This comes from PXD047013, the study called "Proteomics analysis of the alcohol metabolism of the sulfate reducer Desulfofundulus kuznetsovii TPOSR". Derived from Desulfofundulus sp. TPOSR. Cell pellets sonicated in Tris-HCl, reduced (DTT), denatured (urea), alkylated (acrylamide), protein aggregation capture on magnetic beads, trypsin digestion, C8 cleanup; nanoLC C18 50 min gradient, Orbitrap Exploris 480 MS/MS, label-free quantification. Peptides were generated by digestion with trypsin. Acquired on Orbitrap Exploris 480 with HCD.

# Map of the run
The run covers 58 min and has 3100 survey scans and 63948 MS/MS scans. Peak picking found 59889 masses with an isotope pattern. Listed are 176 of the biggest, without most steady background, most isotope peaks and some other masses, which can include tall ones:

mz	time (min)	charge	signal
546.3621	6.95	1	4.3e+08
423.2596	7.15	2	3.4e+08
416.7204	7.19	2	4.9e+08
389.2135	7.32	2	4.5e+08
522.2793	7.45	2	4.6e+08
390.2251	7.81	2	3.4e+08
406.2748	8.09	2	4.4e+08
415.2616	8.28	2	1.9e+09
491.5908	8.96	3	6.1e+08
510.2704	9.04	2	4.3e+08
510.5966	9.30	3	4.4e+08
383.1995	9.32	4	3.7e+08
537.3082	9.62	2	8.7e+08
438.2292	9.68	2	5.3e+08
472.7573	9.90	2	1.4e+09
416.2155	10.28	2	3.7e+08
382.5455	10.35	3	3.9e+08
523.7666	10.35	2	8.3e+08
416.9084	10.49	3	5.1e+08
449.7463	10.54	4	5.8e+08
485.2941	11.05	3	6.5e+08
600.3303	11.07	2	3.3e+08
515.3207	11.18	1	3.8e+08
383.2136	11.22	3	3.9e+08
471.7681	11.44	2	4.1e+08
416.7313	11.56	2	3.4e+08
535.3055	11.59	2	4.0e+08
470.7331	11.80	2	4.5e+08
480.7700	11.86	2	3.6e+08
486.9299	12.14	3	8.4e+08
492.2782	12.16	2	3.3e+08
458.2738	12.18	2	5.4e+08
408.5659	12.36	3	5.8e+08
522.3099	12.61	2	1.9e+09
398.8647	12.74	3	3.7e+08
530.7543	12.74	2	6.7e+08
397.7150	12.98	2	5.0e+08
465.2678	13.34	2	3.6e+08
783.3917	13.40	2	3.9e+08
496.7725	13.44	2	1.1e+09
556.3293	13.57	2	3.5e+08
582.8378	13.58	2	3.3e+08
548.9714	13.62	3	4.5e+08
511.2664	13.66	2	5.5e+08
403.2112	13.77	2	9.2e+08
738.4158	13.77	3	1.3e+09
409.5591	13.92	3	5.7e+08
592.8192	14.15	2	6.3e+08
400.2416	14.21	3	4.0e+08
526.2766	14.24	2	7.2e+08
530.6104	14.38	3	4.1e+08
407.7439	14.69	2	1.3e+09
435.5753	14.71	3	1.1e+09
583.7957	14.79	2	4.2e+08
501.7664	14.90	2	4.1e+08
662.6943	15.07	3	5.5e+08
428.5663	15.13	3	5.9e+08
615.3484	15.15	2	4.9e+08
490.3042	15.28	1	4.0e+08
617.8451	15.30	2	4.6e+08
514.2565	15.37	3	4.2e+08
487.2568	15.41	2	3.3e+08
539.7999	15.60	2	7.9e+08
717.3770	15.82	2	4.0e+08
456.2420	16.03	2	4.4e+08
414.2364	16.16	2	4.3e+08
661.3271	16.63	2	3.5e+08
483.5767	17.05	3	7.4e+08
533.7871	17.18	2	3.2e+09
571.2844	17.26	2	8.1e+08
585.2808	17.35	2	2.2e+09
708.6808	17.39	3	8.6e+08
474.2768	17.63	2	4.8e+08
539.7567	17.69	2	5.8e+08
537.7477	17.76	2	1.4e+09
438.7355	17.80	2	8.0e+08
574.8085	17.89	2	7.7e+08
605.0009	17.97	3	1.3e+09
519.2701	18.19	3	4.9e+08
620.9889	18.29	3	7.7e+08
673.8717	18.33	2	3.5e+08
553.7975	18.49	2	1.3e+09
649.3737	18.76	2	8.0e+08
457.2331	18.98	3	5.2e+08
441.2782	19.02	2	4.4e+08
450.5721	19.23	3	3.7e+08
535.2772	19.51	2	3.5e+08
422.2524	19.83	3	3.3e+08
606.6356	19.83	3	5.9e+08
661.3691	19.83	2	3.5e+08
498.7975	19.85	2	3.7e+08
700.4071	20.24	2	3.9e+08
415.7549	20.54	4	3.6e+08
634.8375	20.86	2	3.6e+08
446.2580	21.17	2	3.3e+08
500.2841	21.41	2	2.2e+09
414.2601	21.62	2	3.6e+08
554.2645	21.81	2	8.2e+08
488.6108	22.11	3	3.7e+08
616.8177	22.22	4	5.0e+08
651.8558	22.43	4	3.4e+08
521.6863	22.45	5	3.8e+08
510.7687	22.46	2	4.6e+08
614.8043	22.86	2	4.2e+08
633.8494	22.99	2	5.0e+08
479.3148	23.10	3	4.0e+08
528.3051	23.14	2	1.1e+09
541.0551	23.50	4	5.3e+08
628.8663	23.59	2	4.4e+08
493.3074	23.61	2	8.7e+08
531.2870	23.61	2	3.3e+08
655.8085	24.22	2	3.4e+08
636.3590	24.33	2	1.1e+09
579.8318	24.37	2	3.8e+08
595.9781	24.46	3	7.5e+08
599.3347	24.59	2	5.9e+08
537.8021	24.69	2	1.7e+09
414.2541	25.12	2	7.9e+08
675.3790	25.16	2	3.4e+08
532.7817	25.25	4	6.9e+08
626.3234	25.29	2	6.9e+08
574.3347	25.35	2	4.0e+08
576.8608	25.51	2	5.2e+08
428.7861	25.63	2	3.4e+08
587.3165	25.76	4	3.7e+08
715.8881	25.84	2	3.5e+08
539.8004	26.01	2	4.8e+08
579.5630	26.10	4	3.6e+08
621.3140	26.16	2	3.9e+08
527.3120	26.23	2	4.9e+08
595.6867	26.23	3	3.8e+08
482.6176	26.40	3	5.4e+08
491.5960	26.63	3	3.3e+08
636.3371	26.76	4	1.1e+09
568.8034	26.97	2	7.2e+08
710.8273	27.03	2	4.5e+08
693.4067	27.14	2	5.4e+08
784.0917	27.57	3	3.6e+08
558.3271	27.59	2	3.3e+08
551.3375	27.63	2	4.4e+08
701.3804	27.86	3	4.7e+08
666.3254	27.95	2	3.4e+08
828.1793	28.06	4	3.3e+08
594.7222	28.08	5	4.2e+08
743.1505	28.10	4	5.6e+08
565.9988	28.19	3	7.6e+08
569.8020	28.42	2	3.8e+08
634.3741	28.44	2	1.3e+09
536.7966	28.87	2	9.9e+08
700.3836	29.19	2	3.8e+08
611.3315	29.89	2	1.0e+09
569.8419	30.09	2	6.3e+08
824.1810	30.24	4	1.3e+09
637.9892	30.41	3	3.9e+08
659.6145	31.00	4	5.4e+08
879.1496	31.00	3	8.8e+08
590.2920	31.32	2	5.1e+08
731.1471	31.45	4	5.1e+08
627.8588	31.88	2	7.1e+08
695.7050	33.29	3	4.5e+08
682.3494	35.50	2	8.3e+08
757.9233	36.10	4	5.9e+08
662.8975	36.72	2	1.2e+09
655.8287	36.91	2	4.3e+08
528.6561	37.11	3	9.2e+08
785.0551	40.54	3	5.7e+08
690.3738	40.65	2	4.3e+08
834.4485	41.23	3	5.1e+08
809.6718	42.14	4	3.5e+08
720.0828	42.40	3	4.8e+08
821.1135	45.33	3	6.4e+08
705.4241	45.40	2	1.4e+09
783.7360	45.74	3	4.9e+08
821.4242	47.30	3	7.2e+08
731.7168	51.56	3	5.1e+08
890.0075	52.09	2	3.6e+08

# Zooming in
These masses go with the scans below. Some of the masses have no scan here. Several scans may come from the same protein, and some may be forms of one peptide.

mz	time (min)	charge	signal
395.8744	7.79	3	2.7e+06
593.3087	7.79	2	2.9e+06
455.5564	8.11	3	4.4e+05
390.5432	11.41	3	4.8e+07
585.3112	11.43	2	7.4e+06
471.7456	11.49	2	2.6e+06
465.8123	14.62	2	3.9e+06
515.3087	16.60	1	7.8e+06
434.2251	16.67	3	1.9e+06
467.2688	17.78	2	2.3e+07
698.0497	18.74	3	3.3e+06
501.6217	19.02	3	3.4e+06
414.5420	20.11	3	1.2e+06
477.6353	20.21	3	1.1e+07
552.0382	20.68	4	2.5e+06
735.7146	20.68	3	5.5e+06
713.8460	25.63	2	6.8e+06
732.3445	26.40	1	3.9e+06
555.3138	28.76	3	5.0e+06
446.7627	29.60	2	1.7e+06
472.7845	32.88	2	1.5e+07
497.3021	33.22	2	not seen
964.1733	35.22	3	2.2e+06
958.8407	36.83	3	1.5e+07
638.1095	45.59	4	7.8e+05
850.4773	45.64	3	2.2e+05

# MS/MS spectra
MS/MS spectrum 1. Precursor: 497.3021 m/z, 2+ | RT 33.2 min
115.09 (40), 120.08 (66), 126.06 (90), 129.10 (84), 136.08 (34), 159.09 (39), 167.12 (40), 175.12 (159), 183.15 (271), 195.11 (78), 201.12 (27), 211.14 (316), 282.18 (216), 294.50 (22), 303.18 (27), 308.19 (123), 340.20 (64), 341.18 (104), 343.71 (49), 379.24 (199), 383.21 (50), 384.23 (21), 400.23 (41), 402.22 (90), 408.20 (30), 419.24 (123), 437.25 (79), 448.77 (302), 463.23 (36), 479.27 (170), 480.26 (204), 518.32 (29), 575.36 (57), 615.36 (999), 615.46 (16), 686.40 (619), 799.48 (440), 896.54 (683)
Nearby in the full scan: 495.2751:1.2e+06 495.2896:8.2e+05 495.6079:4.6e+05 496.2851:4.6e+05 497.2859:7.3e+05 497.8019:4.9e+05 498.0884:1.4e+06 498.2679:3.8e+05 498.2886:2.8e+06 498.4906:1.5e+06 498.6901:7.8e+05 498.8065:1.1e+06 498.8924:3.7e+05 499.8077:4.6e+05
Best candidate: PPLAPVPFR [99%]
Protein: Glycolate oxidase iron-sulfur subunit (SAMN02745219_02945, A0A1M6KQL2, Desulfofundulus thermosubterraneus)
Peak identities: y1 = 175.12, y3 = 419.24, y4 = 518.32, y5 = 615.36, y6 = 686.40, y6²⁺ = 343.71, y7 = 799.48, y8 = 896.54, y8²⁺ = 448.77, b2 = 195.11, b3 = 308.19, b4 = 379.24, b6 = 575.36, y3-NH3 = 402.22, a2 = 167.12, internal-PL-CO = 183.15, internal-PL = 211.14, internal-PLA = 282.18, imm F = 120.08

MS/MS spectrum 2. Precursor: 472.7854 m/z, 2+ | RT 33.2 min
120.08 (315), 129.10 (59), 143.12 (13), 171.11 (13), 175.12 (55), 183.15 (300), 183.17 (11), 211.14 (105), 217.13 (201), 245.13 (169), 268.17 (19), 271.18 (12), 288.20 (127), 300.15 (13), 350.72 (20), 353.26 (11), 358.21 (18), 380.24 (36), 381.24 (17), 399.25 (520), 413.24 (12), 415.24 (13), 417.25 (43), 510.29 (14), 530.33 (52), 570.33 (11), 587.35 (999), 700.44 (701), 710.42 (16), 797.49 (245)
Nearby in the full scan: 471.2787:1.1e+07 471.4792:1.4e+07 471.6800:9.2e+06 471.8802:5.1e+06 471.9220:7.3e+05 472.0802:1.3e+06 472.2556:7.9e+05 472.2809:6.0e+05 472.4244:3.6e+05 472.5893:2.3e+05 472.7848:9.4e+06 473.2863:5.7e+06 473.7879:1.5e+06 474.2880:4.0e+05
Best candidate: FPIGLELR [99%]
Protein: Glycolate oxidase iron-sulfur subunit (SAMN02745219_02945, A0A1M6KQL2, Desulfofundulus thermosubterraneus)
Peak identities: y1 = 175.12, y2 = 288.20, y3 = 417.25, y4 = 530.33, y5 = 587.35, y6 = 700.44, y6²⁺ = 350.72, y7 = 797.49, y7²⁺ = 399.25, b2 = 245.13, b3 = 358.21, b4 = 415.24, y2-NH3 = 271.18, y5-NH3 = 570.33, a2 = 217.13, internal-IG-CO = 143.12, internal-IG = 171.11, internal-PI-CO = 183.15, internal-PI = 211.14, internal-PIG = 268.17, internal-GLE = 300.15, internal-IGLE = 413.24, internal-PIGLE = 510.29, imm F = 120.08

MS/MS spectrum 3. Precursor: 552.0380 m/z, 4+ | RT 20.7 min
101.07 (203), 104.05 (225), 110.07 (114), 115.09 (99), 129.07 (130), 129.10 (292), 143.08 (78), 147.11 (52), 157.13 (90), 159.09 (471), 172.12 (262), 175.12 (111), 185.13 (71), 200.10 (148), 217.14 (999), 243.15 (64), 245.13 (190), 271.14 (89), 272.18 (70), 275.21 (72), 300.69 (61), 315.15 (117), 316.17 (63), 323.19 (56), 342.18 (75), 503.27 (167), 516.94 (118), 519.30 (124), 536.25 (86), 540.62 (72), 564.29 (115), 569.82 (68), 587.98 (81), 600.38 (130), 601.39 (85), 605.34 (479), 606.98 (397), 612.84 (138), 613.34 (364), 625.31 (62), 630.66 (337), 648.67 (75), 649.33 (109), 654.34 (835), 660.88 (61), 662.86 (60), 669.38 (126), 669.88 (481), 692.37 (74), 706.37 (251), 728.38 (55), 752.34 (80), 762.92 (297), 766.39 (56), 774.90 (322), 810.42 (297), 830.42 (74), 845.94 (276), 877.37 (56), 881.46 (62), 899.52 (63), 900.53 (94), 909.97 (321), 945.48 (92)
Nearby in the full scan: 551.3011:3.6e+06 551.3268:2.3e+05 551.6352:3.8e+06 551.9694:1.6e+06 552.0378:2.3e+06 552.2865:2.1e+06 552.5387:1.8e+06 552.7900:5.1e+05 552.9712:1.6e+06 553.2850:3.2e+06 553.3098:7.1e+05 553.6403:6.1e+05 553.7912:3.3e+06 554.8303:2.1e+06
Best candidate: MIAAGAAAHSDHGRDIIETLR [99%]
Protein: anaerobic carbon-monoxide dehydrogenase (SAMN02745219_00173, A0A1M6AJZ4, Desulfofundulus thermosubterraneus)
Peak identities: y1 = 175.12, y10²⁺ = 605.34, y11²⁺ = 662.86, y12²⁺ = 706.37, y13²⁺ = 774.90, y13³⁺ = 516.94, y14²⁺ = 810.42, y14³⁺ = 540.62, y15²⁺ = 845.94, y15³⁺ = 564.29, y16²⁺ = 881.46, y16³⁺ = 587.98, y17²⁺ = 909.97, y17³⁺ = 606.98, y18²⁺ = 945.48, y18³⁺ = 630.66, y19³⁺ = 654.34, b2 = 245.13, b3 = 316.17, y13-NH3²⁺ = 766.39, a2 = 217.14, internal-AG-CO = 101.07, internal-AA-CO = 115.09, internal-AG = 129.07, internal-AA = 143.08, internal-IA-CO = 157.13, internal-IA = 185.13, internal-AAG = 200.10, internal-AAGA = 271.14, imm M = 104.05, imm H = 110.07

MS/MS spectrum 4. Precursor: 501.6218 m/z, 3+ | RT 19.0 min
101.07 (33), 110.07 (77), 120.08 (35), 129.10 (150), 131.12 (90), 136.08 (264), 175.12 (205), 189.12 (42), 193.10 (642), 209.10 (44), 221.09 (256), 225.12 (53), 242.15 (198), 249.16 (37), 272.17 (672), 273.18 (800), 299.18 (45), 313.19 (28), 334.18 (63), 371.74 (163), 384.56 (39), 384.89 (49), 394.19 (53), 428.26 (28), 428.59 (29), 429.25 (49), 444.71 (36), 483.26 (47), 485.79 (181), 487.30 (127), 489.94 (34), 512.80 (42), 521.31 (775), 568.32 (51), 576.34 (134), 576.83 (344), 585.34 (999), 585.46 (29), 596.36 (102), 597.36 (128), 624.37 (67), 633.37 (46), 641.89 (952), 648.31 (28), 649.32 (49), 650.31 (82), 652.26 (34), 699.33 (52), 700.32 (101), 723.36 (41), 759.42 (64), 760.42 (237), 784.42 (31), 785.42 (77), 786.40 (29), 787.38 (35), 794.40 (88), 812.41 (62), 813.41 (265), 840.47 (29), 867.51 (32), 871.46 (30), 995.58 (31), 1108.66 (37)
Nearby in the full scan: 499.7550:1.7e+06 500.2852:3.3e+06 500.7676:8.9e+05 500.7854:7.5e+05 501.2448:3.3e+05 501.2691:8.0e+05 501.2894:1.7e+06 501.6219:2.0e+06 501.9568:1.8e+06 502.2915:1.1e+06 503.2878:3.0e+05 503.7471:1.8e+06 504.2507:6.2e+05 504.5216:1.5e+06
Best candidate: GYLQAIDRVPSKR [99%]
Protein: a variant or close relative of anaerobic carbon-monoxide dehydrogenase (SAMN02745219_00173, A0A1M6AJZ4, Desulfofundulus thermosubterraneus)
Peak identities: y1 = 175.12, y4 = 487.30, y6²⁺ = 371.74, y7²⁺ = 429.25, y8²⁺ = 485.79, y9²⁺ = 521.31, y10²⁺ = 585.34, y11²⁺ = 641.89, y11³⁺ = 428.26, b2 = 221.09, b3 = 334.18, y7-NH3 = 840.47, y9-NH3²⁺ = 512.80, y10-H2O²⁺ = 576.34, y10-NH3²⁺ = 576.83, y11-NH3²⁺ = 633.37, a2 = 193.10, internal-LQ = 242.15, internal-LQA = 313.19, imm Q = 101.07, imm Y = 136.08, y11³⁺ isotope = 428.59

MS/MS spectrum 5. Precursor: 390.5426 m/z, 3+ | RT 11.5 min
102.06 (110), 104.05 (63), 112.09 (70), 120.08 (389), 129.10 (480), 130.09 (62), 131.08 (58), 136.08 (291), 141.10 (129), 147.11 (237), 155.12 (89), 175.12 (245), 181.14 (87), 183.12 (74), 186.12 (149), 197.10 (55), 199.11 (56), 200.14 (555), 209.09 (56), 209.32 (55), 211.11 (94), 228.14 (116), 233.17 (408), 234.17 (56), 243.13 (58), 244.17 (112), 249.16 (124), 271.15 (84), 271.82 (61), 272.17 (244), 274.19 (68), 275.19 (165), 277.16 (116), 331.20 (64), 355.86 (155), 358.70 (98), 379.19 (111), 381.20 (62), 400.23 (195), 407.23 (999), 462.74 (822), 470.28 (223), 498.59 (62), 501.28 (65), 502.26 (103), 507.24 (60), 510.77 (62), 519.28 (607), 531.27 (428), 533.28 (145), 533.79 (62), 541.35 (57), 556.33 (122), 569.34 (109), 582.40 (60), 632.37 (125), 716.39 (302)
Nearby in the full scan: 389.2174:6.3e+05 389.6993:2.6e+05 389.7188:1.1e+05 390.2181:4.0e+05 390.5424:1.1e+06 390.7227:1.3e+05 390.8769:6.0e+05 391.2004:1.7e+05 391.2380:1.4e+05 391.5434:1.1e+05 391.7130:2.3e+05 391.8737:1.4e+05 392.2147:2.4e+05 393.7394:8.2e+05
Best candidate: NIEPGKMQPR [99%]
Protein: Glycolate oxidase iron-sulfur subunit (SAMN02745219_02945, A0A1M6KQL2, Desulfofundulus thermosubterraneus)
Peak identities: y1 = 175.12, y2 = 272.17, y3 = 400.23, y4 = 531.27, y6 = 716.39, y6²⁺ = 358.70, y7²⁺ = 407.23, y7³⁺ = 271.82, b2 = 228.14, y8-H2O²⁺ = 462.74, y9-H2O²⁺ = 519.28, b2-NH3 = 211.11, a2 = 200.14, internal-GK = 186.12, internal-IE = 243.13, imm E = 102.06, imm M = 104.05, imm R-NH3 = 112.09

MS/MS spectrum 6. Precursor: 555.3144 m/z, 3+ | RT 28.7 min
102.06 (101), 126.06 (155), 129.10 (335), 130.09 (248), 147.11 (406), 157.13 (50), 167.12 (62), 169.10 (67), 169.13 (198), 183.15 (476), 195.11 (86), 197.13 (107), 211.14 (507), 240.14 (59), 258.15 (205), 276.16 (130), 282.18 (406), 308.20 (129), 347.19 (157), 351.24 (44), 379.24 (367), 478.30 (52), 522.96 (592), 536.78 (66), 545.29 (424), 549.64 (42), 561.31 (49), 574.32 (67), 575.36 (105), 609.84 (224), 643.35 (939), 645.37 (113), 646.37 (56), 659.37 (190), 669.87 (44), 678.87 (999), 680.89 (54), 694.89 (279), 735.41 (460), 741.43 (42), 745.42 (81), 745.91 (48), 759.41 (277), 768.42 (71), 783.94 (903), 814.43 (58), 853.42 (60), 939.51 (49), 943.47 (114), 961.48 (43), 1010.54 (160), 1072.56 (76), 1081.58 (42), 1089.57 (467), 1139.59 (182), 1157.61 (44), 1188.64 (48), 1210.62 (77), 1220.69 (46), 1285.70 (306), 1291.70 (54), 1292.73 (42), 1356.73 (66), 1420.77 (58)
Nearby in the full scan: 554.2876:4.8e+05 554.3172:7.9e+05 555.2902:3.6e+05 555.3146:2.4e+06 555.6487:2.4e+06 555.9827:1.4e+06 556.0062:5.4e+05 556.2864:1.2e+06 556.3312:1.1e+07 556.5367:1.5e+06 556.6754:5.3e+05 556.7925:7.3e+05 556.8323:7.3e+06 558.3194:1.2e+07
Against scan 1, the neutral mass is about 670.33 Da heavier. The peaks in common include scan 1's b2, b3, b4 and b6. Shifted by that mass, divided by the ion's charge: that scan's y3 to 1089.57 (y9 here), y4 to 1188.64 (y10 here), y5 to 1285.70 (y11 here), y6 to 1356.73 (y12 here), y6²⁺ to 678.87 (y12²⁺ here).
Best candidate: PPLAPVPFRDQVAEK [99%]
Protein: Glycolate oxidase iron-sulfur subunit (SAMN02745219_02945, A0A1M6KQL2, Desulfofundulus thermosubterraneus)
Peak identities: y1 = 147.11, y2 = 276.16, y3 = 347.19, y5 = 574.32, y9 = 1089.57, y9²⁺ = 545.29, y10 = 1188.64, y11 = 1285.70, y11²⁺ = 643.35, y12 = 1356.73, y12²⁺ = 678.87, y13²⁺ = 735.41, y14²⁺ = 783.94, y14³⁺ = 522.96, b2 = 195.11, b3 = 308.20, b4 = 379.24, b6 = 575.36, b11²⁺ = 609.84, b12²⁺ = 659.37, b13²⁺ = 694.89, b14²⁺ = 759.41, y1-H2O = 129.10, y1-NH3 = 130.09, y2-H2O = 258.15, y9-NH3 = 1072.56, y9-NH3²⁺ = 536.78, y12-H2O²⁺ = 669.87, a2 = 167.12, a4 = 351.24, internal-AP = 169.10, internal-PV-CO = 169.13, internal-PL-CO = 183.15, internal-PV = 197.13, internal-PL = 211.14, internal-PLA = 282.18, internal-PLAPV = 478.30, imm E = 102.06

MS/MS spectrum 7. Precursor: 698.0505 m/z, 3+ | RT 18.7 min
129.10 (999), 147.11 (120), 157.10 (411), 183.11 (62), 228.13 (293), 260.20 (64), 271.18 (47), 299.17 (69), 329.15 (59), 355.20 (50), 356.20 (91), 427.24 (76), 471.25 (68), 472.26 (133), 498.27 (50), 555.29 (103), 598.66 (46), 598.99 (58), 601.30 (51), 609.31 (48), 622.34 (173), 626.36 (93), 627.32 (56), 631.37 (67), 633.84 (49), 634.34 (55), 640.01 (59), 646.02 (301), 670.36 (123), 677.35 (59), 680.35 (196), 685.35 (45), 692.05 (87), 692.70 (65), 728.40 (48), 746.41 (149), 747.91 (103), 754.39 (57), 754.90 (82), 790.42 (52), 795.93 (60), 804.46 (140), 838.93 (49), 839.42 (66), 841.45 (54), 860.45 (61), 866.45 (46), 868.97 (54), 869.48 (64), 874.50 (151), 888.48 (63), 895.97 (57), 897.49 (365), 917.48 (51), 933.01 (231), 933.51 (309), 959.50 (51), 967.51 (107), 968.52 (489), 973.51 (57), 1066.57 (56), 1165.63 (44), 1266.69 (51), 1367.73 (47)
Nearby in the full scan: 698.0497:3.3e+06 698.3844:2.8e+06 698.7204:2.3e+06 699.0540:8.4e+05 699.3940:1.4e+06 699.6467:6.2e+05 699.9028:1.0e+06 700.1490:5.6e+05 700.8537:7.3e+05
Best candidate: GVAAGEIKDYTIKDENKLK [99%]
Protein: anaerobic carbon-monoxide dehydrogenase (SAMN02745219_00173, A0A1M6AJZ4, Desulfofundulus thermosubterraneus)
Peak identities: y1 = 147.11, y2 = 260.20, y5 = 631.37, y6 = 746.41, y7 = 874.50, y10²⁺ = 626.36, y12²⁺ = 747.91, y13²⁺ = 804.46, y14²⁺ = 868.97, y15²⁺ = 897.49, y16²⁺ = 933.01, y16³⁺ = 622.34, y17²⁺ = 968.52, y17³⁺ = 646.02, b2 = 157.10, b3 = 228.13, b4 = 299.17, b5 = 356.20, b9 = 841.45, b18²⁺ = 973.51, y6-H2O = 728.40, y13-NH3²⁺ = 795.93, y14-NH3²⁺ = 860.45, y15-H2O²⁺ = 888.48, b8-NH3²⁺ = 355.20, b12-NH3²⁺ = 601.30, a2 = 129.10, a4 = 271.18, p-H2O³⁺ = 692.05, internal-AAGE = 329.15, y14²⁺ isotope = 869.48, y16²⁺ isotope = 933.51

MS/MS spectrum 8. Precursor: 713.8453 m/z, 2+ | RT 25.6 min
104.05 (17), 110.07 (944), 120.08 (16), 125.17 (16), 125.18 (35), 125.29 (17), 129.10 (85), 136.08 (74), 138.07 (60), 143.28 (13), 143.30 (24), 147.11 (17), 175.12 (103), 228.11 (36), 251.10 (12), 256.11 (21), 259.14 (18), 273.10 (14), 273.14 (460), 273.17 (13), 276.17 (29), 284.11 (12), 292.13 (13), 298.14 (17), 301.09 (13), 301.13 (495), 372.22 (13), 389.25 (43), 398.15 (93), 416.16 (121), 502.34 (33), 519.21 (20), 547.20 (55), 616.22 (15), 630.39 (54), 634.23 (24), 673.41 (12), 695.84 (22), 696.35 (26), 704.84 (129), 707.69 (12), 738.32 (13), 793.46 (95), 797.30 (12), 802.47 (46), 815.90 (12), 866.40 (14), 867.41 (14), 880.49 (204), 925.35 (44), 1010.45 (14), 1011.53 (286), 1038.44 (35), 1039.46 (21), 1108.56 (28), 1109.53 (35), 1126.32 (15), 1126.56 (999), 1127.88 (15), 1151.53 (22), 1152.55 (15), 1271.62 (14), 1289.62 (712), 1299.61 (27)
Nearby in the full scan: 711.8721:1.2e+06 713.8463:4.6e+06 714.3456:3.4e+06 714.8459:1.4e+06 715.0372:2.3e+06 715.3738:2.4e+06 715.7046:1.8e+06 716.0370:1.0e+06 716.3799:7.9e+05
Best candidate: HYDMSYQILTR [99%]
Protein: Glycolate oxidase iron-sulfur subunit (SAMN02745219_02945, A0A1M6KQL2, Desulfofundulus thermosubterraneus)
Peak identities: y1 = 175.12, y2 = 276.17, y3 = 389.25, y4 = 502.34, y5 = 630.39, y6 = 793.46, y7 = 880.49, y8 = 1011.53, y9 = 1126.56, y10 = 1289.62, b2 = 301.13, b3 = 416.16, b4 = 547.20, b5 = 634.23, b6 = 797.30, b7 = 925.35, b8 = 1038.44, b9 = 1151.53, y2-NH3 = 259.14, y3-NH3 = 372.22, y9-NH3 = 1109.53, y10-H2O = 1271.62, b3-H2O = 398.15, b5-H2O = 616.22, a2 = 273.14, a4 = 519.21, p-H2O²⁺ = 704.84, internal-SY = 251.10, internal-YQ = 292.13, imm M = 104.05, imm H = 110.07, imm Y = 136.08

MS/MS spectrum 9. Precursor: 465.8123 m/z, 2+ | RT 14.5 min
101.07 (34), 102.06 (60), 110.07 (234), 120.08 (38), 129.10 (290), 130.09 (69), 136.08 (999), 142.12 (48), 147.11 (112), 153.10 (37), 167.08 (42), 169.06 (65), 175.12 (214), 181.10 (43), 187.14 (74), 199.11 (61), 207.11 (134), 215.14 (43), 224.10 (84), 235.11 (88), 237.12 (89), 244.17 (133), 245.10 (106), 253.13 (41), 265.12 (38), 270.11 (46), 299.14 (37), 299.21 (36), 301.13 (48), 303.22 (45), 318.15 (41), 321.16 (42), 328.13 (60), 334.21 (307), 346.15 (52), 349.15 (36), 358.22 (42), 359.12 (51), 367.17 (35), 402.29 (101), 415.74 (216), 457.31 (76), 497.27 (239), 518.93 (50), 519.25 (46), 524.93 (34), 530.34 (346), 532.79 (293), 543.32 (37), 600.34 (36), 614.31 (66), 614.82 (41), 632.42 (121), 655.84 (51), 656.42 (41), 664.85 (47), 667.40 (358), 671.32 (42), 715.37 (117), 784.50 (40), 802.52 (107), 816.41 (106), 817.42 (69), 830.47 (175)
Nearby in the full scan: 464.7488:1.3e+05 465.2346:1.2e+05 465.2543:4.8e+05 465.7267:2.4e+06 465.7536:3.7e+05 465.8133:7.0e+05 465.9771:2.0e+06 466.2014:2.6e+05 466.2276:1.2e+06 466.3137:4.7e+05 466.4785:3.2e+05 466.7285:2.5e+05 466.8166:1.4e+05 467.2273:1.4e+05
Best candidate: KGLPFIKK [90%]
Protein: Glycolate oxidase iron-sulfur subunit (SAMN02745219_02945, A0A1M6KQL2, Desulfofundulus thermosubterraneus)
Peak identities: y1 = 147.11, y5 = 632.42, y7 = 802.52, b3 = 299.21, b6 = 656.42, y1-H2O = 129.10, y1-NH3 = 130.09, imm F = 120.08
Likely also present: EGTPM(+15.99)TYAYYHQVKR (4+, m/z 465.73): y1 = 175.12, y2 = 303.22, y3 = 402.29, y4 = 530.34, y5 = 667.40, y6 = 830.47

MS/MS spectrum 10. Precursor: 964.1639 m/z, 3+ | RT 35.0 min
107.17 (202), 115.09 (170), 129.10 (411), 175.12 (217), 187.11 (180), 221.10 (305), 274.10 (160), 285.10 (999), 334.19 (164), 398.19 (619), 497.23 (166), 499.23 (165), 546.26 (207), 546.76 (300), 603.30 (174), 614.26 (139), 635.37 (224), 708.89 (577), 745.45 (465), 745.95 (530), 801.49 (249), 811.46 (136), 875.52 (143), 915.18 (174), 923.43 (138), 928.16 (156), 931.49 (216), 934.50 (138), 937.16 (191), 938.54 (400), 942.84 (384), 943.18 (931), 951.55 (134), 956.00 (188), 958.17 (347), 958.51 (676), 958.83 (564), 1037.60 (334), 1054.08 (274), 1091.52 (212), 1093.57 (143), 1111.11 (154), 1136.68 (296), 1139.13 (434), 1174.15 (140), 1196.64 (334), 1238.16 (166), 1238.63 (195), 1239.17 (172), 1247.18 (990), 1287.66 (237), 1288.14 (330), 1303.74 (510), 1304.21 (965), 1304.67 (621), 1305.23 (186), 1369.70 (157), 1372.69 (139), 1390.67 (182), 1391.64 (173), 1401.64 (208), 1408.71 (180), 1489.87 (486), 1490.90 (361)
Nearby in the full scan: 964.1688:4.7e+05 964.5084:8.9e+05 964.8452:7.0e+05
Best candidate: M(+15.99)HLTDGLTQEQMPQKVVHTVELLAR [90%]
Protein: Glycolate oxidase iron-sulfur subunit (SAMN02745219_02945, A0A1M6KQL2, Desulfofundulus thermosubterraneus)
Peak identities: y1 = 175.12, y7 = 801.49, y8 = 938.54, y9 = 1037.60, y10 = 1136.68, y13 = 1489.87, y13²⁺ = 745.45, y18²⁺ = 1054.08, y20²⁺ = 1139.13, y21²⁺ = 1196.64, y22²⁺ = 1247.18, b2 = 285.10, b3 = 398.19, b4 = 499.23, b5 = 614.26, b12 = 1401.64, y22-H2O²⁺ = 1238.16, y22-NH3²⁺ = 1238.63, b2-CH4SO = 221.10, b3-CH4SO = 334.19, p-CH4SO³⁺ = 942.84, p-H2O³⁺ = 958.17, p-NH3³⁺ = 958.51, internal-TDG = 274.10, y13²⁺ isotope = 745.95, p-CH4SO³⁺ isotope = 943.18

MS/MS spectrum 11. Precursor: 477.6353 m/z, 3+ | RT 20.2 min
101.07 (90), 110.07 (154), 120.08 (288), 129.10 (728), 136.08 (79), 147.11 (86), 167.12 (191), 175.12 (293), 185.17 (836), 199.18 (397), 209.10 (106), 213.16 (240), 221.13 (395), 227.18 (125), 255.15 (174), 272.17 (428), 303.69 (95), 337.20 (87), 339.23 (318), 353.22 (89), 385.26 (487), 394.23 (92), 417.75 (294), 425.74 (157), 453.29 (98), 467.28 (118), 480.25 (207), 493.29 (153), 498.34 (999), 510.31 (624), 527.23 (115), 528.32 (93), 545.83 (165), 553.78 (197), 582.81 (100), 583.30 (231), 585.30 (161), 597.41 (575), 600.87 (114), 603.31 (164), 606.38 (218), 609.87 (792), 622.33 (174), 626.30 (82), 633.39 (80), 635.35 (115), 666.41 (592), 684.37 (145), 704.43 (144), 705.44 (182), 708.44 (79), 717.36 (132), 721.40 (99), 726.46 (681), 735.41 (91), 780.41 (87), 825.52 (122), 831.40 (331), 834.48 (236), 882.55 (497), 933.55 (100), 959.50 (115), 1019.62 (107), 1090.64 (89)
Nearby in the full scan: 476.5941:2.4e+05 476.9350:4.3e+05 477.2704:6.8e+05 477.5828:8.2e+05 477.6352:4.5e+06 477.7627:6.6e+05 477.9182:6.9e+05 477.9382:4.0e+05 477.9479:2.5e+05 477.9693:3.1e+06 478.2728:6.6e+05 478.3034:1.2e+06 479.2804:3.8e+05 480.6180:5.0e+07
Best candidate: unknown

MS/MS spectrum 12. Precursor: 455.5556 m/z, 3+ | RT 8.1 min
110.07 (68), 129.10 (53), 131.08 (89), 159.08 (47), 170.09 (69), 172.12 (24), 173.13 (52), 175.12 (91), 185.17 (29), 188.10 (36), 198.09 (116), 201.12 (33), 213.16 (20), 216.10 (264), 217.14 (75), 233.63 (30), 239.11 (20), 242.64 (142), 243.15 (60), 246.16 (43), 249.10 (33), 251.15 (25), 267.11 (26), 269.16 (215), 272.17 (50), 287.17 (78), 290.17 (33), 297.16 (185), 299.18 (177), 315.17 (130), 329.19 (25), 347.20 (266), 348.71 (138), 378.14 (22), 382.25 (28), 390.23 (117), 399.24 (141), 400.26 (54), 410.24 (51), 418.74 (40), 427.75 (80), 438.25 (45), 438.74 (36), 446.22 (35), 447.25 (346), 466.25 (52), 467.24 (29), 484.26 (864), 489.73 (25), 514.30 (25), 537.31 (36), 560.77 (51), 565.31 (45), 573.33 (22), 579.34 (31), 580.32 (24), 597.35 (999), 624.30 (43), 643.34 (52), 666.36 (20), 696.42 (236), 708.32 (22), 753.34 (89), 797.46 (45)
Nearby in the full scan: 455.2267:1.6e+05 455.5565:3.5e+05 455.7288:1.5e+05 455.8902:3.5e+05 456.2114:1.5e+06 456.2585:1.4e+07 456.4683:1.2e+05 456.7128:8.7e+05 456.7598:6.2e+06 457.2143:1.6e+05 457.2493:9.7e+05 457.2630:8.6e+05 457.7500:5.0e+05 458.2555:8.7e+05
Best candidate: MIAAGAAAHSDHGR [90%]
Protein: anaerobic carbon-monoxide dehydrogenase (SAMN02745219_00173, A0A1M6AJZ4, Desulfofundulus thermosubterraneus)
Peak identities: y1 = 175.12, y6 = 708.32, y10²⁺ = 489.73, y12²⁺ = 560.77, a2 = 217.14, imm H = 110.07

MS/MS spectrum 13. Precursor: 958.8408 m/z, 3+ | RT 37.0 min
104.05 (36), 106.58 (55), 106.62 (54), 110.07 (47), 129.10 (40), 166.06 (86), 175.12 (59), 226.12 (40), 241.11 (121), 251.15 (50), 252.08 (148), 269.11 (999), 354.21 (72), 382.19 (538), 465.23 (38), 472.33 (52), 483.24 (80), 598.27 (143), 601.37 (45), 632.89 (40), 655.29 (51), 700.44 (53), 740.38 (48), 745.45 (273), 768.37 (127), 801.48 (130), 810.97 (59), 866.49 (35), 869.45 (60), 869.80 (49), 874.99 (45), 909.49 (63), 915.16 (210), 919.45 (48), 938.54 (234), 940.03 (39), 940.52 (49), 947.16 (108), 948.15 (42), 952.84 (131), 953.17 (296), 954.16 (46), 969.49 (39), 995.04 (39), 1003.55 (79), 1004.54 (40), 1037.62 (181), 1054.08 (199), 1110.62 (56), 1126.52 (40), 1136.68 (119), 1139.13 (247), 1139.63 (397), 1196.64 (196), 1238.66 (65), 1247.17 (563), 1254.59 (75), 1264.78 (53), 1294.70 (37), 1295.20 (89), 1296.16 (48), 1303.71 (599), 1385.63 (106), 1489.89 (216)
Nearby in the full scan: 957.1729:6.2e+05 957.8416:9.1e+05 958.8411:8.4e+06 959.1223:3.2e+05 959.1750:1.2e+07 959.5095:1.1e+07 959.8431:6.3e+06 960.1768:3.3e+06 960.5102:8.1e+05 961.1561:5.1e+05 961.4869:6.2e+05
Relative to scan 10, the neutral mass is about 15.97 Da lighter. Shared peaks include that scan's y9, y10, y13, y13²⁺, y18²⁺, y20²⁺, y21²⁺ and y22²⁺.
Best candidate: MHLTDGLTQEQMPQKVVHTVELLAR [99%]
Protein: Glycolate oxidase iron-sulfur subunit (SAMN02745219_02945, A0A1M6KQL2, Desulfofundulus thermosubterraneus)
Peak identities: y1 = 175.12, y4 = 472.33, y5 = 601.37, y6 = 700.44, y7 = 801.48, y8 = 938.54, y9 = 1037.62, y10 = 1136.68, y11 = 1264.78, y11²⁺ = 632.89, y13 = 1489.89, y13²⁺ = 745.45, y14²⁺ = 810.97, y15²⁺ = 874.99, y17²⁺ = 1003.55, y18²⁺ = 1054.08, y19²⁺ = 1110.62, y20²⁺ = 1139.13, y21²⁺ = 1196.64, y22²⁺ = 1247.17, y23²⁺ = 1303.71, y24³⁺ = 915.16, b2 = 269.11, b3 = 382.19, b4 = 483.24, b5 = 598.27, b6 = 655.29, b7 = 768.37, b10 = 1126.52, b11 = 1254.59, b12 = 1385.63, b16²⁺ = 919.45, y15-NH3²⁺ = 866.49, y17-NH3²⁺ = 995.04, y22-NH3²⁺ = 1238.66, y23-H2O²⁺ = 1294.70, y23-NH3²⁺ = 1295.20, b4-H2O = 465.23, a2 = 241.11, a7 = 740.38, p-H2O³⁺ = 952.84, p-NH3³⁺ = 953.17, internal-PQ = 226.12, internal-HL = 251.15, internal-PQK = 354.21, imm M = 104.05, imm H = 110.07, y20²⁺ isotope = 1139.63

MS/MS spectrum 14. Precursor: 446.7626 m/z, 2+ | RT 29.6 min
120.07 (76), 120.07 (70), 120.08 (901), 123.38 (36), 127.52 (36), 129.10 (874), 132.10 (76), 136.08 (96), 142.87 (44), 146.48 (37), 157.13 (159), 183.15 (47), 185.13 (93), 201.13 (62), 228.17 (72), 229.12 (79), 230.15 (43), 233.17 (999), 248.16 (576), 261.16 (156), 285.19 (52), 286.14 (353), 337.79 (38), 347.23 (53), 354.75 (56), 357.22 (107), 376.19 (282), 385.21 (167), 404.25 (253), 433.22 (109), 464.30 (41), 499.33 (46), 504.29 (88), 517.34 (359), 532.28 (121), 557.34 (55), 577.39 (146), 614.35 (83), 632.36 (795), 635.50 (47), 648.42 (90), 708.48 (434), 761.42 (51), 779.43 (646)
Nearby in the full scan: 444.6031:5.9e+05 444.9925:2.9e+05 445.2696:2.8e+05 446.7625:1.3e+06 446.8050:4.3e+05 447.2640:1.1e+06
Best candidate: LFDLGVKT [99%]
Protein: Glycolate oxidase iron-sulfur subunit (SAMN02745219_02945, A0A1M6KQL2, Desulfofundulus thermosubterraneus)
Peak identities: y1 = 120.07, y2 = 248.16, y3 = 347.23, y4 = 404.25, y5 = 517.34, y6 = 632.36, y7 = 779.43, b2 = 261.16, b3 = 376.19, y2-H2O = 230.15, y5-H2O = 499.33, y6-H2O = 614.35, y7-H2O = 761.42, a2 = 233.17, internal-DL-CO = 201.13, internal-VK = 228.17, internal-DL = 229.12, internal-GVK = 285.19, internal-DLG = 286.14, internal-DLGV = 385.21, imm F = 120.08

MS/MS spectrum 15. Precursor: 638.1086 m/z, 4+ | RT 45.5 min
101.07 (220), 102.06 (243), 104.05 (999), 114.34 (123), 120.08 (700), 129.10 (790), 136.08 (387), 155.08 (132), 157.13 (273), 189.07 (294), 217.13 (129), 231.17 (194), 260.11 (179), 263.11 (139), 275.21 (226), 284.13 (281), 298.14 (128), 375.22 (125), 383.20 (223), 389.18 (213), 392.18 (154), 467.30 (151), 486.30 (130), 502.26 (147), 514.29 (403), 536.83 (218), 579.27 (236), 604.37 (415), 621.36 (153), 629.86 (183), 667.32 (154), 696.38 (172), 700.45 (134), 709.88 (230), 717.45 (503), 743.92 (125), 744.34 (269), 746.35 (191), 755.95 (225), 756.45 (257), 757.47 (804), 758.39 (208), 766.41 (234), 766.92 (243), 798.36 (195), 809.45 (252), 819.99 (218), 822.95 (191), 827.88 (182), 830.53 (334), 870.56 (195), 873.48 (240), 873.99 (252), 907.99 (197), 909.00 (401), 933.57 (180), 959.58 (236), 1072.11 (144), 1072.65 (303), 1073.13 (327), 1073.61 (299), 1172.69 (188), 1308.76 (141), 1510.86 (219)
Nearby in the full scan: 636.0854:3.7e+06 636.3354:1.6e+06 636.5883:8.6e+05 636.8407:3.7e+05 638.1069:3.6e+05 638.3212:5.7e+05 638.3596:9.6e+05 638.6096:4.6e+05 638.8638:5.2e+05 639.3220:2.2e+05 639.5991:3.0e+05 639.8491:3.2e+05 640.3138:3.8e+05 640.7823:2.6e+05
Best candidate: MGAFDYLLKPLQINDLIETVKK [99%]
Protein: Stage 0 sporulation protein A homolog (SAMN02745219_00223, A0A1M6APD8, Desulfofundulus thermosubterraneus)
Peak identities: y2 = 275.21, y5 = 604.37, y6 = 717.45, y7 = 830.53, y10 = 1172.69, y13 = 1510.86, y13²⁺ = 755.95, y14²⁺ = 819.99, y18²⁺ = 1072.11, b2 = 189.07, b3 = 260.11, b7 = 798.36, y1-H2O = 129.10, b16-H2O²⁺ = 907.99, internal-KPLQ = 467.30, imm Q = 101.07, imm E = 102.06, imm M = 104.05, imm F = 120.08, imm Y = 136.08, y13²⁺ isotope = 756.45

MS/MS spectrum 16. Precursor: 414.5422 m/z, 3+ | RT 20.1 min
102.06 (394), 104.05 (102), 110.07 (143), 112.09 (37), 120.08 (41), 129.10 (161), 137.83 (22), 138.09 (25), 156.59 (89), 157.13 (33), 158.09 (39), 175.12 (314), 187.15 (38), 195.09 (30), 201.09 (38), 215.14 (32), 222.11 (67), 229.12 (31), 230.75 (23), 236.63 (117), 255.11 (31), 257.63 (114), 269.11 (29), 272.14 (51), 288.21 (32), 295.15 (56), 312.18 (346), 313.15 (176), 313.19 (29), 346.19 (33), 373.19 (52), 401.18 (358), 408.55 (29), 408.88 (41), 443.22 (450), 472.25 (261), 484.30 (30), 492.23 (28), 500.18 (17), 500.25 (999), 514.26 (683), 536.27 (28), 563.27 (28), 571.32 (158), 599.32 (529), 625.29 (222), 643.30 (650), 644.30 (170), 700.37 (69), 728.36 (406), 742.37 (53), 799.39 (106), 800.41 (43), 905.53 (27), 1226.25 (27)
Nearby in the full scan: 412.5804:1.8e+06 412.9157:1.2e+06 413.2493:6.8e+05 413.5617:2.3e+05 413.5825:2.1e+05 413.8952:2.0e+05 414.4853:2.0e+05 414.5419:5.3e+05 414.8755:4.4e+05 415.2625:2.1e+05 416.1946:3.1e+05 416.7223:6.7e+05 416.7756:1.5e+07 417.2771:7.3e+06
Best candidate: DREVVEAMHR [99%]
Protein: anaerobic carbon-monoxide dehydrogenase (SAMN02745219_00173, A0A1M6AJZ4, Desulfofundulus thermosubterraneus)
Peak identities: y1 = 175.12, y2 = 312.18, y2²⁺ = 156.59, y3 = 443.22, y3²⁺ = 222.11, y4 = 514.26, y4²⁺ = 257.63, y5 = 643.30, y6 = 742.37, b2 = 272.14, b3 = 401.18, b3²⁺ = 201.09, b4 = 500.25, b5 = 599.32, b6 = 728.36, b7 = 799.39, y1-NH3 = 158.09, y2-NH3 = 295.15, y5-H2O = 625.29, y5-H2O²⁺ = 313.15, b2-NH3 = 255.11, a3 = 373.19, a4 = 472.25, a5 = 571.32, a6 = 700.37, internal-EV = 229.12, internal-MH = 269.11, imm E = 102.06, imm M = 104.05, imm H = 110.07, imm R-NH3 = 112.09

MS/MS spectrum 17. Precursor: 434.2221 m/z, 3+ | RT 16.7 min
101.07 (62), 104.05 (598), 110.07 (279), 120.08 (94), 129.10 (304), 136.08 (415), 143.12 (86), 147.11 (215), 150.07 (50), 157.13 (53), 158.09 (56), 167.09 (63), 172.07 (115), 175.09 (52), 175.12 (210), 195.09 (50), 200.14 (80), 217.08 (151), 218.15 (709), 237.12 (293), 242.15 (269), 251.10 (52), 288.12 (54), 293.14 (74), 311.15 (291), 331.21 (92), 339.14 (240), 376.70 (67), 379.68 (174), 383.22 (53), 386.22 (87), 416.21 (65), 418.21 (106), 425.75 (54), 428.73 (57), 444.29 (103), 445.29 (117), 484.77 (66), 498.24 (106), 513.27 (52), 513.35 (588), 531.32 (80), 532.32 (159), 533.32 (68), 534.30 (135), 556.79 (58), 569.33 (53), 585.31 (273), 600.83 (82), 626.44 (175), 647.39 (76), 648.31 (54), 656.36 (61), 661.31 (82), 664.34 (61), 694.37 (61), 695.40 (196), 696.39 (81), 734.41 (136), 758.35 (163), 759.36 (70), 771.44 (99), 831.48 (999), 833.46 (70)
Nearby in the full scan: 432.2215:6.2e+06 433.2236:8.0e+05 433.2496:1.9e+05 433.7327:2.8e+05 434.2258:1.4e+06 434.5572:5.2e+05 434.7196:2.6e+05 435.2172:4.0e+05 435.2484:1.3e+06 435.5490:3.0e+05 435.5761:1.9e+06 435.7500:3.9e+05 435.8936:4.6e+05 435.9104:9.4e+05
Best candidate: MGSGHPSIVPYR [99%]
Protein: Formyl-CoA transferase (SAMN02745219_00005, A0A1M6A4X7, Desulfofundulus thermosubterraneus)
Peak identities: y1 = 175.12, y4 = 534.30, y5 = 647.39, y6 = 734.41, y7 = 831.48, y8²⁺ = 484.77, y10²⁺ = 556.79, y11²⁺ = 585.31, y1-NH3 = 158.09, y3-NH3 = 418.21, internal-GSGH = 339.14, imm M = 104.05, imm H = 110.07, imm Y = 136.08

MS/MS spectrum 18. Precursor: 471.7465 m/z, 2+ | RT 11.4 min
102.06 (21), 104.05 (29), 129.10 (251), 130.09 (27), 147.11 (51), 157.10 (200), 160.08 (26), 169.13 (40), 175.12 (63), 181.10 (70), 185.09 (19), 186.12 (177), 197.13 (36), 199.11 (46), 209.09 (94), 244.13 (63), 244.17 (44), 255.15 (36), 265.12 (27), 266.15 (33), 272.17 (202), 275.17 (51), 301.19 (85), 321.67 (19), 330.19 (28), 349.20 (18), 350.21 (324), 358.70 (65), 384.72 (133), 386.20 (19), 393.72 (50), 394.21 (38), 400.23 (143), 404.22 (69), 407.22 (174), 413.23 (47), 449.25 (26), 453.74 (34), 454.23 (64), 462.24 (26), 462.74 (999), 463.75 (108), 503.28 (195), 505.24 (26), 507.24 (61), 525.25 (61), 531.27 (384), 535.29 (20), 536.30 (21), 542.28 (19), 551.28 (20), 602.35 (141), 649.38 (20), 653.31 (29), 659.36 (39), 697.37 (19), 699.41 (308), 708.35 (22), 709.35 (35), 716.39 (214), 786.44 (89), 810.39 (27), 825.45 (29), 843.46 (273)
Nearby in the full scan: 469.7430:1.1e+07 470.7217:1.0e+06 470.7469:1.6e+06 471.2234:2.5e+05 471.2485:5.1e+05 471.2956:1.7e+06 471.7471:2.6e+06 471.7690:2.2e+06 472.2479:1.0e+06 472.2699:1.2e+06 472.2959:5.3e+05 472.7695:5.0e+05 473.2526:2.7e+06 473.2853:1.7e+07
Relative to scan 5, the neutral mass is about 227.13 Da lighter. The peaks in common include that scan's y1, y2, y3, y4, y6, y6²⁺ and y7²⁺.
Best candidate: EPGKMQPR [99%]
Protein: Glycolate oxidase iron-sulfur subunit (SAMN02745219_02945, A0A1M6KQL2, Desulfofundulus thermosubterraneus)
Peak identities: y1 = 175.12, y2 = 272.17, y3 = 400.23, y4 = 531.27, y5 = 659.36, y5²⁺ = 330.19, y6 = 716.39, y6²⁺ = 358.70, y7²⁺ = 407.22, y2-NH3 = 255.15, y5-NH3²⁺ = 321.67, b2-H2O = 209.09, b4-H2O = 394.21, b5-H2O = 525.25, b6-H2O = 653.31, a1 = 102.06, a2 = 199.11, p-H2O²⁺ = 462.74, internal-GK = 186.12, internal-PGKMQ = 542.28, imm M = 104.05

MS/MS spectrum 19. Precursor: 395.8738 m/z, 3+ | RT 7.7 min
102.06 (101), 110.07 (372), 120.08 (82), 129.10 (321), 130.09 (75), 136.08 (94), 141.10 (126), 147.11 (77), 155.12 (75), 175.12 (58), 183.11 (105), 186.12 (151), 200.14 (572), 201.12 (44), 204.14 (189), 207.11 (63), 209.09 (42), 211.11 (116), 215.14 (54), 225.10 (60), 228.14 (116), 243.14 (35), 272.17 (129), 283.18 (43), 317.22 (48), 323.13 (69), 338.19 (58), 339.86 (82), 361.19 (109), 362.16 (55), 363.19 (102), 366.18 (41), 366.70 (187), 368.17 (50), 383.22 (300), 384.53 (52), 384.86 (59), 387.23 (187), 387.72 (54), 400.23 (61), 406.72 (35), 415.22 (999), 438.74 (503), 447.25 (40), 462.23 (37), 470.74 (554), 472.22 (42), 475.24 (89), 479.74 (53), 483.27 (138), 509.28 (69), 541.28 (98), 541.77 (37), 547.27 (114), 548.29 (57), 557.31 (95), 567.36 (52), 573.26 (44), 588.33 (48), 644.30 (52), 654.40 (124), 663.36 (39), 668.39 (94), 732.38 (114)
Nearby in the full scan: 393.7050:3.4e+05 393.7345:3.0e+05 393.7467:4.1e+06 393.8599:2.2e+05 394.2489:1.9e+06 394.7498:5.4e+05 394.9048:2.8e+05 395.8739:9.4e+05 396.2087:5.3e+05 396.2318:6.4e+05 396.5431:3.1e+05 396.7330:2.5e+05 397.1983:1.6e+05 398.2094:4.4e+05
Against scan 5, this peptide measures about 15.99 Da heavier. Shared peaks include scan 5's b2, y1, y2 and y3. Moved by the same mass, divided by the ion's charge: scan 5's y4 to 547.27, y6 to 732.38, y6²⁺ to 366.70, y7²⁺ to 415.22.
Best candidate: NIEPGKM(+15.99)QPR [99%]
Protein: Glycolate oxidase iron-sulfur subunit (SAMN02745219_02945, A0A1M6KQL2, Desulfofundulus thermosubterraneus)
Peak identities: y1 = 175.12, y2 = 272.17, y3 = 400.23, y4 = 547.27, y5²⁺ = 338.19, y6 = 732.38, y6²⁺ = 366.70, y7²⁺ = 415.22, y8²⁺ = 479.74, b2 = 228.14, y4-CH4SO = 483.27, y6-CH4SO = 668.39, y7-CH4SO²⁺ = 383.22, y7-NH3²⁺ = 406.72, y8-H2O²⁺ = 470.74, b2-NH3 = 211.11, a2 = 200.14, internal-PGK = 283.18, imm E = 102.06

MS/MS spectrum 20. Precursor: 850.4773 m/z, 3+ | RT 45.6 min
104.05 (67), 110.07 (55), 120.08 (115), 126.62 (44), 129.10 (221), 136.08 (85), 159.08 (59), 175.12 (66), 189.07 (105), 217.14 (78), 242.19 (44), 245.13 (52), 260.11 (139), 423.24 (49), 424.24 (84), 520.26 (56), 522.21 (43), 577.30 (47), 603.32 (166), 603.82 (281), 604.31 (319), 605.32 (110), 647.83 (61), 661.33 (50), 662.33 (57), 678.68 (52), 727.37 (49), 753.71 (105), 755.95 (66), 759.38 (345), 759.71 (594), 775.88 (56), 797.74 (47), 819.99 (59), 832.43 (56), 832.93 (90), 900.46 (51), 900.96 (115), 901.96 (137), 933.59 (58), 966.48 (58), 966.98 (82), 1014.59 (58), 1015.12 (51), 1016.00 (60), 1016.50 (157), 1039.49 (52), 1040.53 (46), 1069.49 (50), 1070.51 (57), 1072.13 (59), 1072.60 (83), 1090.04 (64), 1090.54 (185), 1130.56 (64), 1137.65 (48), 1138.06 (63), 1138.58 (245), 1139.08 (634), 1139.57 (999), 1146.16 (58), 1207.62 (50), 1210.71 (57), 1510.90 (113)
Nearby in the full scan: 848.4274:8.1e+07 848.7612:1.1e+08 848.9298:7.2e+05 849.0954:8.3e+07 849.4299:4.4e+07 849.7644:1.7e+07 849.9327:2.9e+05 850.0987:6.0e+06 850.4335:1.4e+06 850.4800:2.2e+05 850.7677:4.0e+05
The same neutral mass as scan 15, at another charge and at about the same time. Shared peaks include scan 15's b2, b3, y13²⁺, y14²⁺ and y18²⁺.
Best candidate: MGAFDYLLKPLQINDLIETVKK [90%]
Protein: Stage 0 sporulation protein A homolog (SAMN02745219_00223, A0A1M6APD8, Desulfofundulus thermosubterraneus)
Peak identities: y13 = 1510.90, y13²⁺ = 755.95, y14²⁺ = 819.99, y17²⁺ = 1014.59, y18²⁺ = 1072.13, b2 = 189.07, b3 = 260.11, b5 = 522.21, b9²⁺ = 520.26, y1-H2O = 129.10, imm M = 104.05, imm F = 120.08, imm Y = 136.08

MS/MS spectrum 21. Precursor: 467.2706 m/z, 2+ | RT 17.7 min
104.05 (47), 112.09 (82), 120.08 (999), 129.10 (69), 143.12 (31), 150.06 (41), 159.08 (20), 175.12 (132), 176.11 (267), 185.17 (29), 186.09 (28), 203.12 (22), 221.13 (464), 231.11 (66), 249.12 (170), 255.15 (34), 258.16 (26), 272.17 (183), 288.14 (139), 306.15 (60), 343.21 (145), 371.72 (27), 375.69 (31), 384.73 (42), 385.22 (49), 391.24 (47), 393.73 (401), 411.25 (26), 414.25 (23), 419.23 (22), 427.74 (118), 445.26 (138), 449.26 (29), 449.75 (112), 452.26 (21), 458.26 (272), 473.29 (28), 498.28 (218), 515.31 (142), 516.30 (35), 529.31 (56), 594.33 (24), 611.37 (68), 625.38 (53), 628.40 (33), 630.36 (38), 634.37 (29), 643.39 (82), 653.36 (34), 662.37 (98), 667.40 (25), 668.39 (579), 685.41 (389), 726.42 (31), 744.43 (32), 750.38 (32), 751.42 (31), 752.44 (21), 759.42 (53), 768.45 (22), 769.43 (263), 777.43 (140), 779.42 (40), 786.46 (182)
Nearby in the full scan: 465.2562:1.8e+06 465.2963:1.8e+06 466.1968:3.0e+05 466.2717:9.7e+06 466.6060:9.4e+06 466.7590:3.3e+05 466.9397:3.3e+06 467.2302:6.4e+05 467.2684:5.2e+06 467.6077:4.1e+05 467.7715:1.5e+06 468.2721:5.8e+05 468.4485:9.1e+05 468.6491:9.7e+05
Best candidate: FTGLSRPR [99%]
Protein: Glycolate oxidase iron-sulfur subunit (SAMN02745219_02945, A0A1M6KQL2, Desulfofundulus thermosubterraneus)
Peak identities: y1 = 175.12, y2 = 272.17, y4 = 515.31, y4²⁺ = 258.16, y5 = 628.40, y6 = 685.41, y6²⁺ = 343.21, y7 = 786.46, y7²⁺ = 393.73, b2 = 249.12, b3 = 306.15, b4 = 419.23, b6 = 662.37, b7 = 759.42, y2-NH3 = 255.15, y3-NH3 = 411.25, y4-NH3 = 498.28, y5-NH3 = 611.37, y6-H2O = 667.40, y6-NH3 = 668.39, y7-H2O = 768.45, y7-NH3 = 769.43, y7-H2O²⁺ = 384.73, y7-NH3²⁺ = 385.22, b2-H2O = 231.11, b3-H2O = 288.14, a2 = 221.13, a4 = 391.24, a6 = 634.37, p-H2O²⁺ = 458.26, internal-TG = 159.08, internal-GLSR = 414.25, imm R-NH3 = 112.09, imm F = 120.08

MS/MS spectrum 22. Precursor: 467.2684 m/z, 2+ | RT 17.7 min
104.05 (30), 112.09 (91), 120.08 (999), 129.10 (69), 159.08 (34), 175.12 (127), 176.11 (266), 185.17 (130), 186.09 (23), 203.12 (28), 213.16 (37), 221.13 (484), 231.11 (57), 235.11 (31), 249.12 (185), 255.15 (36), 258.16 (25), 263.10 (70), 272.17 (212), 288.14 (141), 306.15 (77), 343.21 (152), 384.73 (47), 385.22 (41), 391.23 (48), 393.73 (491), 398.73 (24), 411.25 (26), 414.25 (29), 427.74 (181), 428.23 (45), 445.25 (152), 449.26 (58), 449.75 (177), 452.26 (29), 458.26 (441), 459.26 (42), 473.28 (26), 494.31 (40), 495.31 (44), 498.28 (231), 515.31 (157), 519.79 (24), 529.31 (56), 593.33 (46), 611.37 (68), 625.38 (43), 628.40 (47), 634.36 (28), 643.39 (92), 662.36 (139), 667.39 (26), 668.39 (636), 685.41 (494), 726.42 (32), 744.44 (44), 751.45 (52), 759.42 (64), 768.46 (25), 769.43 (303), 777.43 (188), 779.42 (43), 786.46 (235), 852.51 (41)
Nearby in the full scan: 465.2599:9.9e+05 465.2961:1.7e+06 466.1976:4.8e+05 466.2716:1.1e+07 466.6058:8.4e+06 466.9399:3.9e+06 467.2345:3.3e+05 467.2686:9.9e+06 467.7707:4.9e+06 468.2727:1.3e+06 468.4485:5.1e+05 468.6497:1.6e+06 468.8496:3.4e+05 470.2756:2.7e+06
The same precursor as scan 21 and at about the same time. Shared peaks include that scan's y1, y2, y4, y4²⁺, y6, y6²⁺, y7 and y7²⁺.
Best candidate: FTGLSRPR [99%]
Protein: Glycolate oxidase iron-sulfur subunit (SAMN02745219_02945, A0A1M6KQL2, Desulfofundulus thermosubterraneus)
Peak identities: y1 = 175.12, y2 = 272.17, y4 = 515.31, y4²⁺ = 258.16, y6 = 685.41, y6²⁺ = 343.21, y7 = 786.46, y7²⁺ = 393.73, b2 = 249.12, b3 = 306.15, b6 = 662.36, b7 = 759.42, y2-NH3 = 255.15, y3-NH3 = 411.25, y4-NH3 = 498.28, y5-NH3 = 611.37, y6-NH3 = 668.39, y7-NH3 = 769.43, y7-H2O²⁺ = 384.73, y7-NH3²⁺ = 385.22, b2-H2O = 231.11, b3-H2O = 288.14, a2 = 221.13, p-H2O²⁺ = 458.26, internal-TG = 159.08, internal-GLSR = 414.25, imm R-NH3 = 112.09, imm F = 120.08

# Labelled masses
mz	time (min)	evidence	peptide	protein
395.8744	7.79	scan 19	NIEPGKM(+15.99)QPR	Glycolate oxidase iron-sulfur subunit (A0A1M6KQL2)
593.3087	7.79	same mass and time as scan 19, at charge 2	NIEPGKM(+15.99)QPR	Glycolate oxidase iron-sulfur subunit (A0A1M6KQL2)
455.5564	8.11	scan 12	MIAAGAAAHSDHGR	anaerobic carbon-monoxide dehydrogenase (A0A1M6AJZ4)
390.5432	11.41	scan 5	NIEPGKMQPR	Glycolate oxidase iron-sulfur subunit (A0A1M6KQL2)
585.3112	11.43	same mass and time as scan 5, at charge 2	NIEPGKMQPR	Glycolate oxidase iron-sulfur subunit (A0A1M6KQL2)
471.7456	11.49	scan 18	EPGKMQPR	Glycolate oxidase iron-sulfur subunit (A0A1M6KQL2)
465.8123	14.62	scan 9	KGLPFIKK	Glycolate oxidase iron-sulfur subunit (A0A1M6KQL2)
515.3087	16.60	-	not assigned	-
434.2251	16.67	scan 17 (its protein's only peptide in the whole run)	MGSGHPSIVPYR	Formyl-CoA transferase (A0A1M6A4X7) (rests on one peptide)
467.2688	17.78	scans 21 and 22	FTGLSRPR	Glycolate oxidase iron-sulfur subunit (A0A1M6KQL2)
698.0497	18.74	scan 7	GVAAGEIKDYTIKDENKLK	anaerobic carbon-monoxide dehydrogenase (A0A1M6AJZ4)
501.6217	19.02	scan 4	GYLQAIDRVPSKR	a variant or close relative of anaerobic carbon-monoxide dehydrogenase (A0A1M6AJZ4)
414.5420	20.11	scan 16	DREVVEAMHR	anaerobic carbon-monoxide dehydrogenase (A0A1M6AJZ4)
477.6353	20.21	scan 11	not assigned	-
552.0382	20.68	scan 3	MIAAGAAAHSDHGRDIIETLR	anaerobic carbon-monoxide dehydrogenase (A0A1M6AJZ4)
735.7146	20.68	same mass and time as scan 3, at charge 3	MIAAGAAAHSDHGRDIIETLR	anaerobic carbon-monoxide dehydrogenase (A0A1M6AJZ4)
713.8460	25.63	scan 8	HYDMSYQILTR	Glycolate oxidase iron-sulfur subunit (A0A1M6KQL2)
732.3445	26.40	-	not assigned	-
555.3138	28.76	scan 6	PPLAPVPFRDQVAEK	Glycolate oxidase iron-sulfur subunit (A0A1M6KQL2)
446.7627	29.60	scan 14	LFDLGVKT	Glycolate oxidase iron-sulfur subunit (A0A1M6KQL2)
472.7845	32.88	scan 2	FPIGLELR	Glycolate oxidase iron-sulfur subunit (A0A1M6KQL2)
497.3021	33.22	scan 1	PPLAPVPFR	Glycolate oxidase iron-sulfur subunit (A0A1M6KQL2)
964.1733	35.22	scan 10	M(+15.99)HLTDGLTQEQMPQKVVHTVELLAR	Glycolate oxidase iron-sulfur subunit (A0A1M6KQL2)
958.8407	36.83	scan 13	MHLTDGLTQEQMPQKVVHTVELLAR	Glycolate oxidase iron-sulfur subunit (A0A1M6KQL2)
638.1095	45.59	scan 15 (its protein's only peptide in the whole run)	MGAFDYLLKPLQINDLIETVKK	Stage 0 sporulation protein A homolog (A0A1M6APD8) (rests on one peptide)
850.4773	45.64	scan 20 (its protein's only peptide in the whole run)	MGAFDYLLKPLQINDLIETVKK	Stage 0 sporulation protein A homolog (A0A1M6APD8) (rests on one peptide)

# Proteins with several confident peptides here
- Scans 1, 2, 5, 6, 8, 9, 10, 13, 14, 18, 19, 21 and 22: 10 peptides of Glycolate oxidase iron-sulfur subunit (SAMN02745219_02945, A0A1M6KQL2, Desulfofundulus thermosubterraneus). These scans cover residues 99-106, 109-124, 135-152, 156-170, 361-371 and 393-417 of its 422 residues.
- Scans 3, 4, 7, 12 and 16: 5 peptides of anaerobic carbon-monoxide dehydrogenase (SAMN02745219_00173, A0A1M6AJZ4, Desulfofundulus thermosubterraneus) or of its close relatives.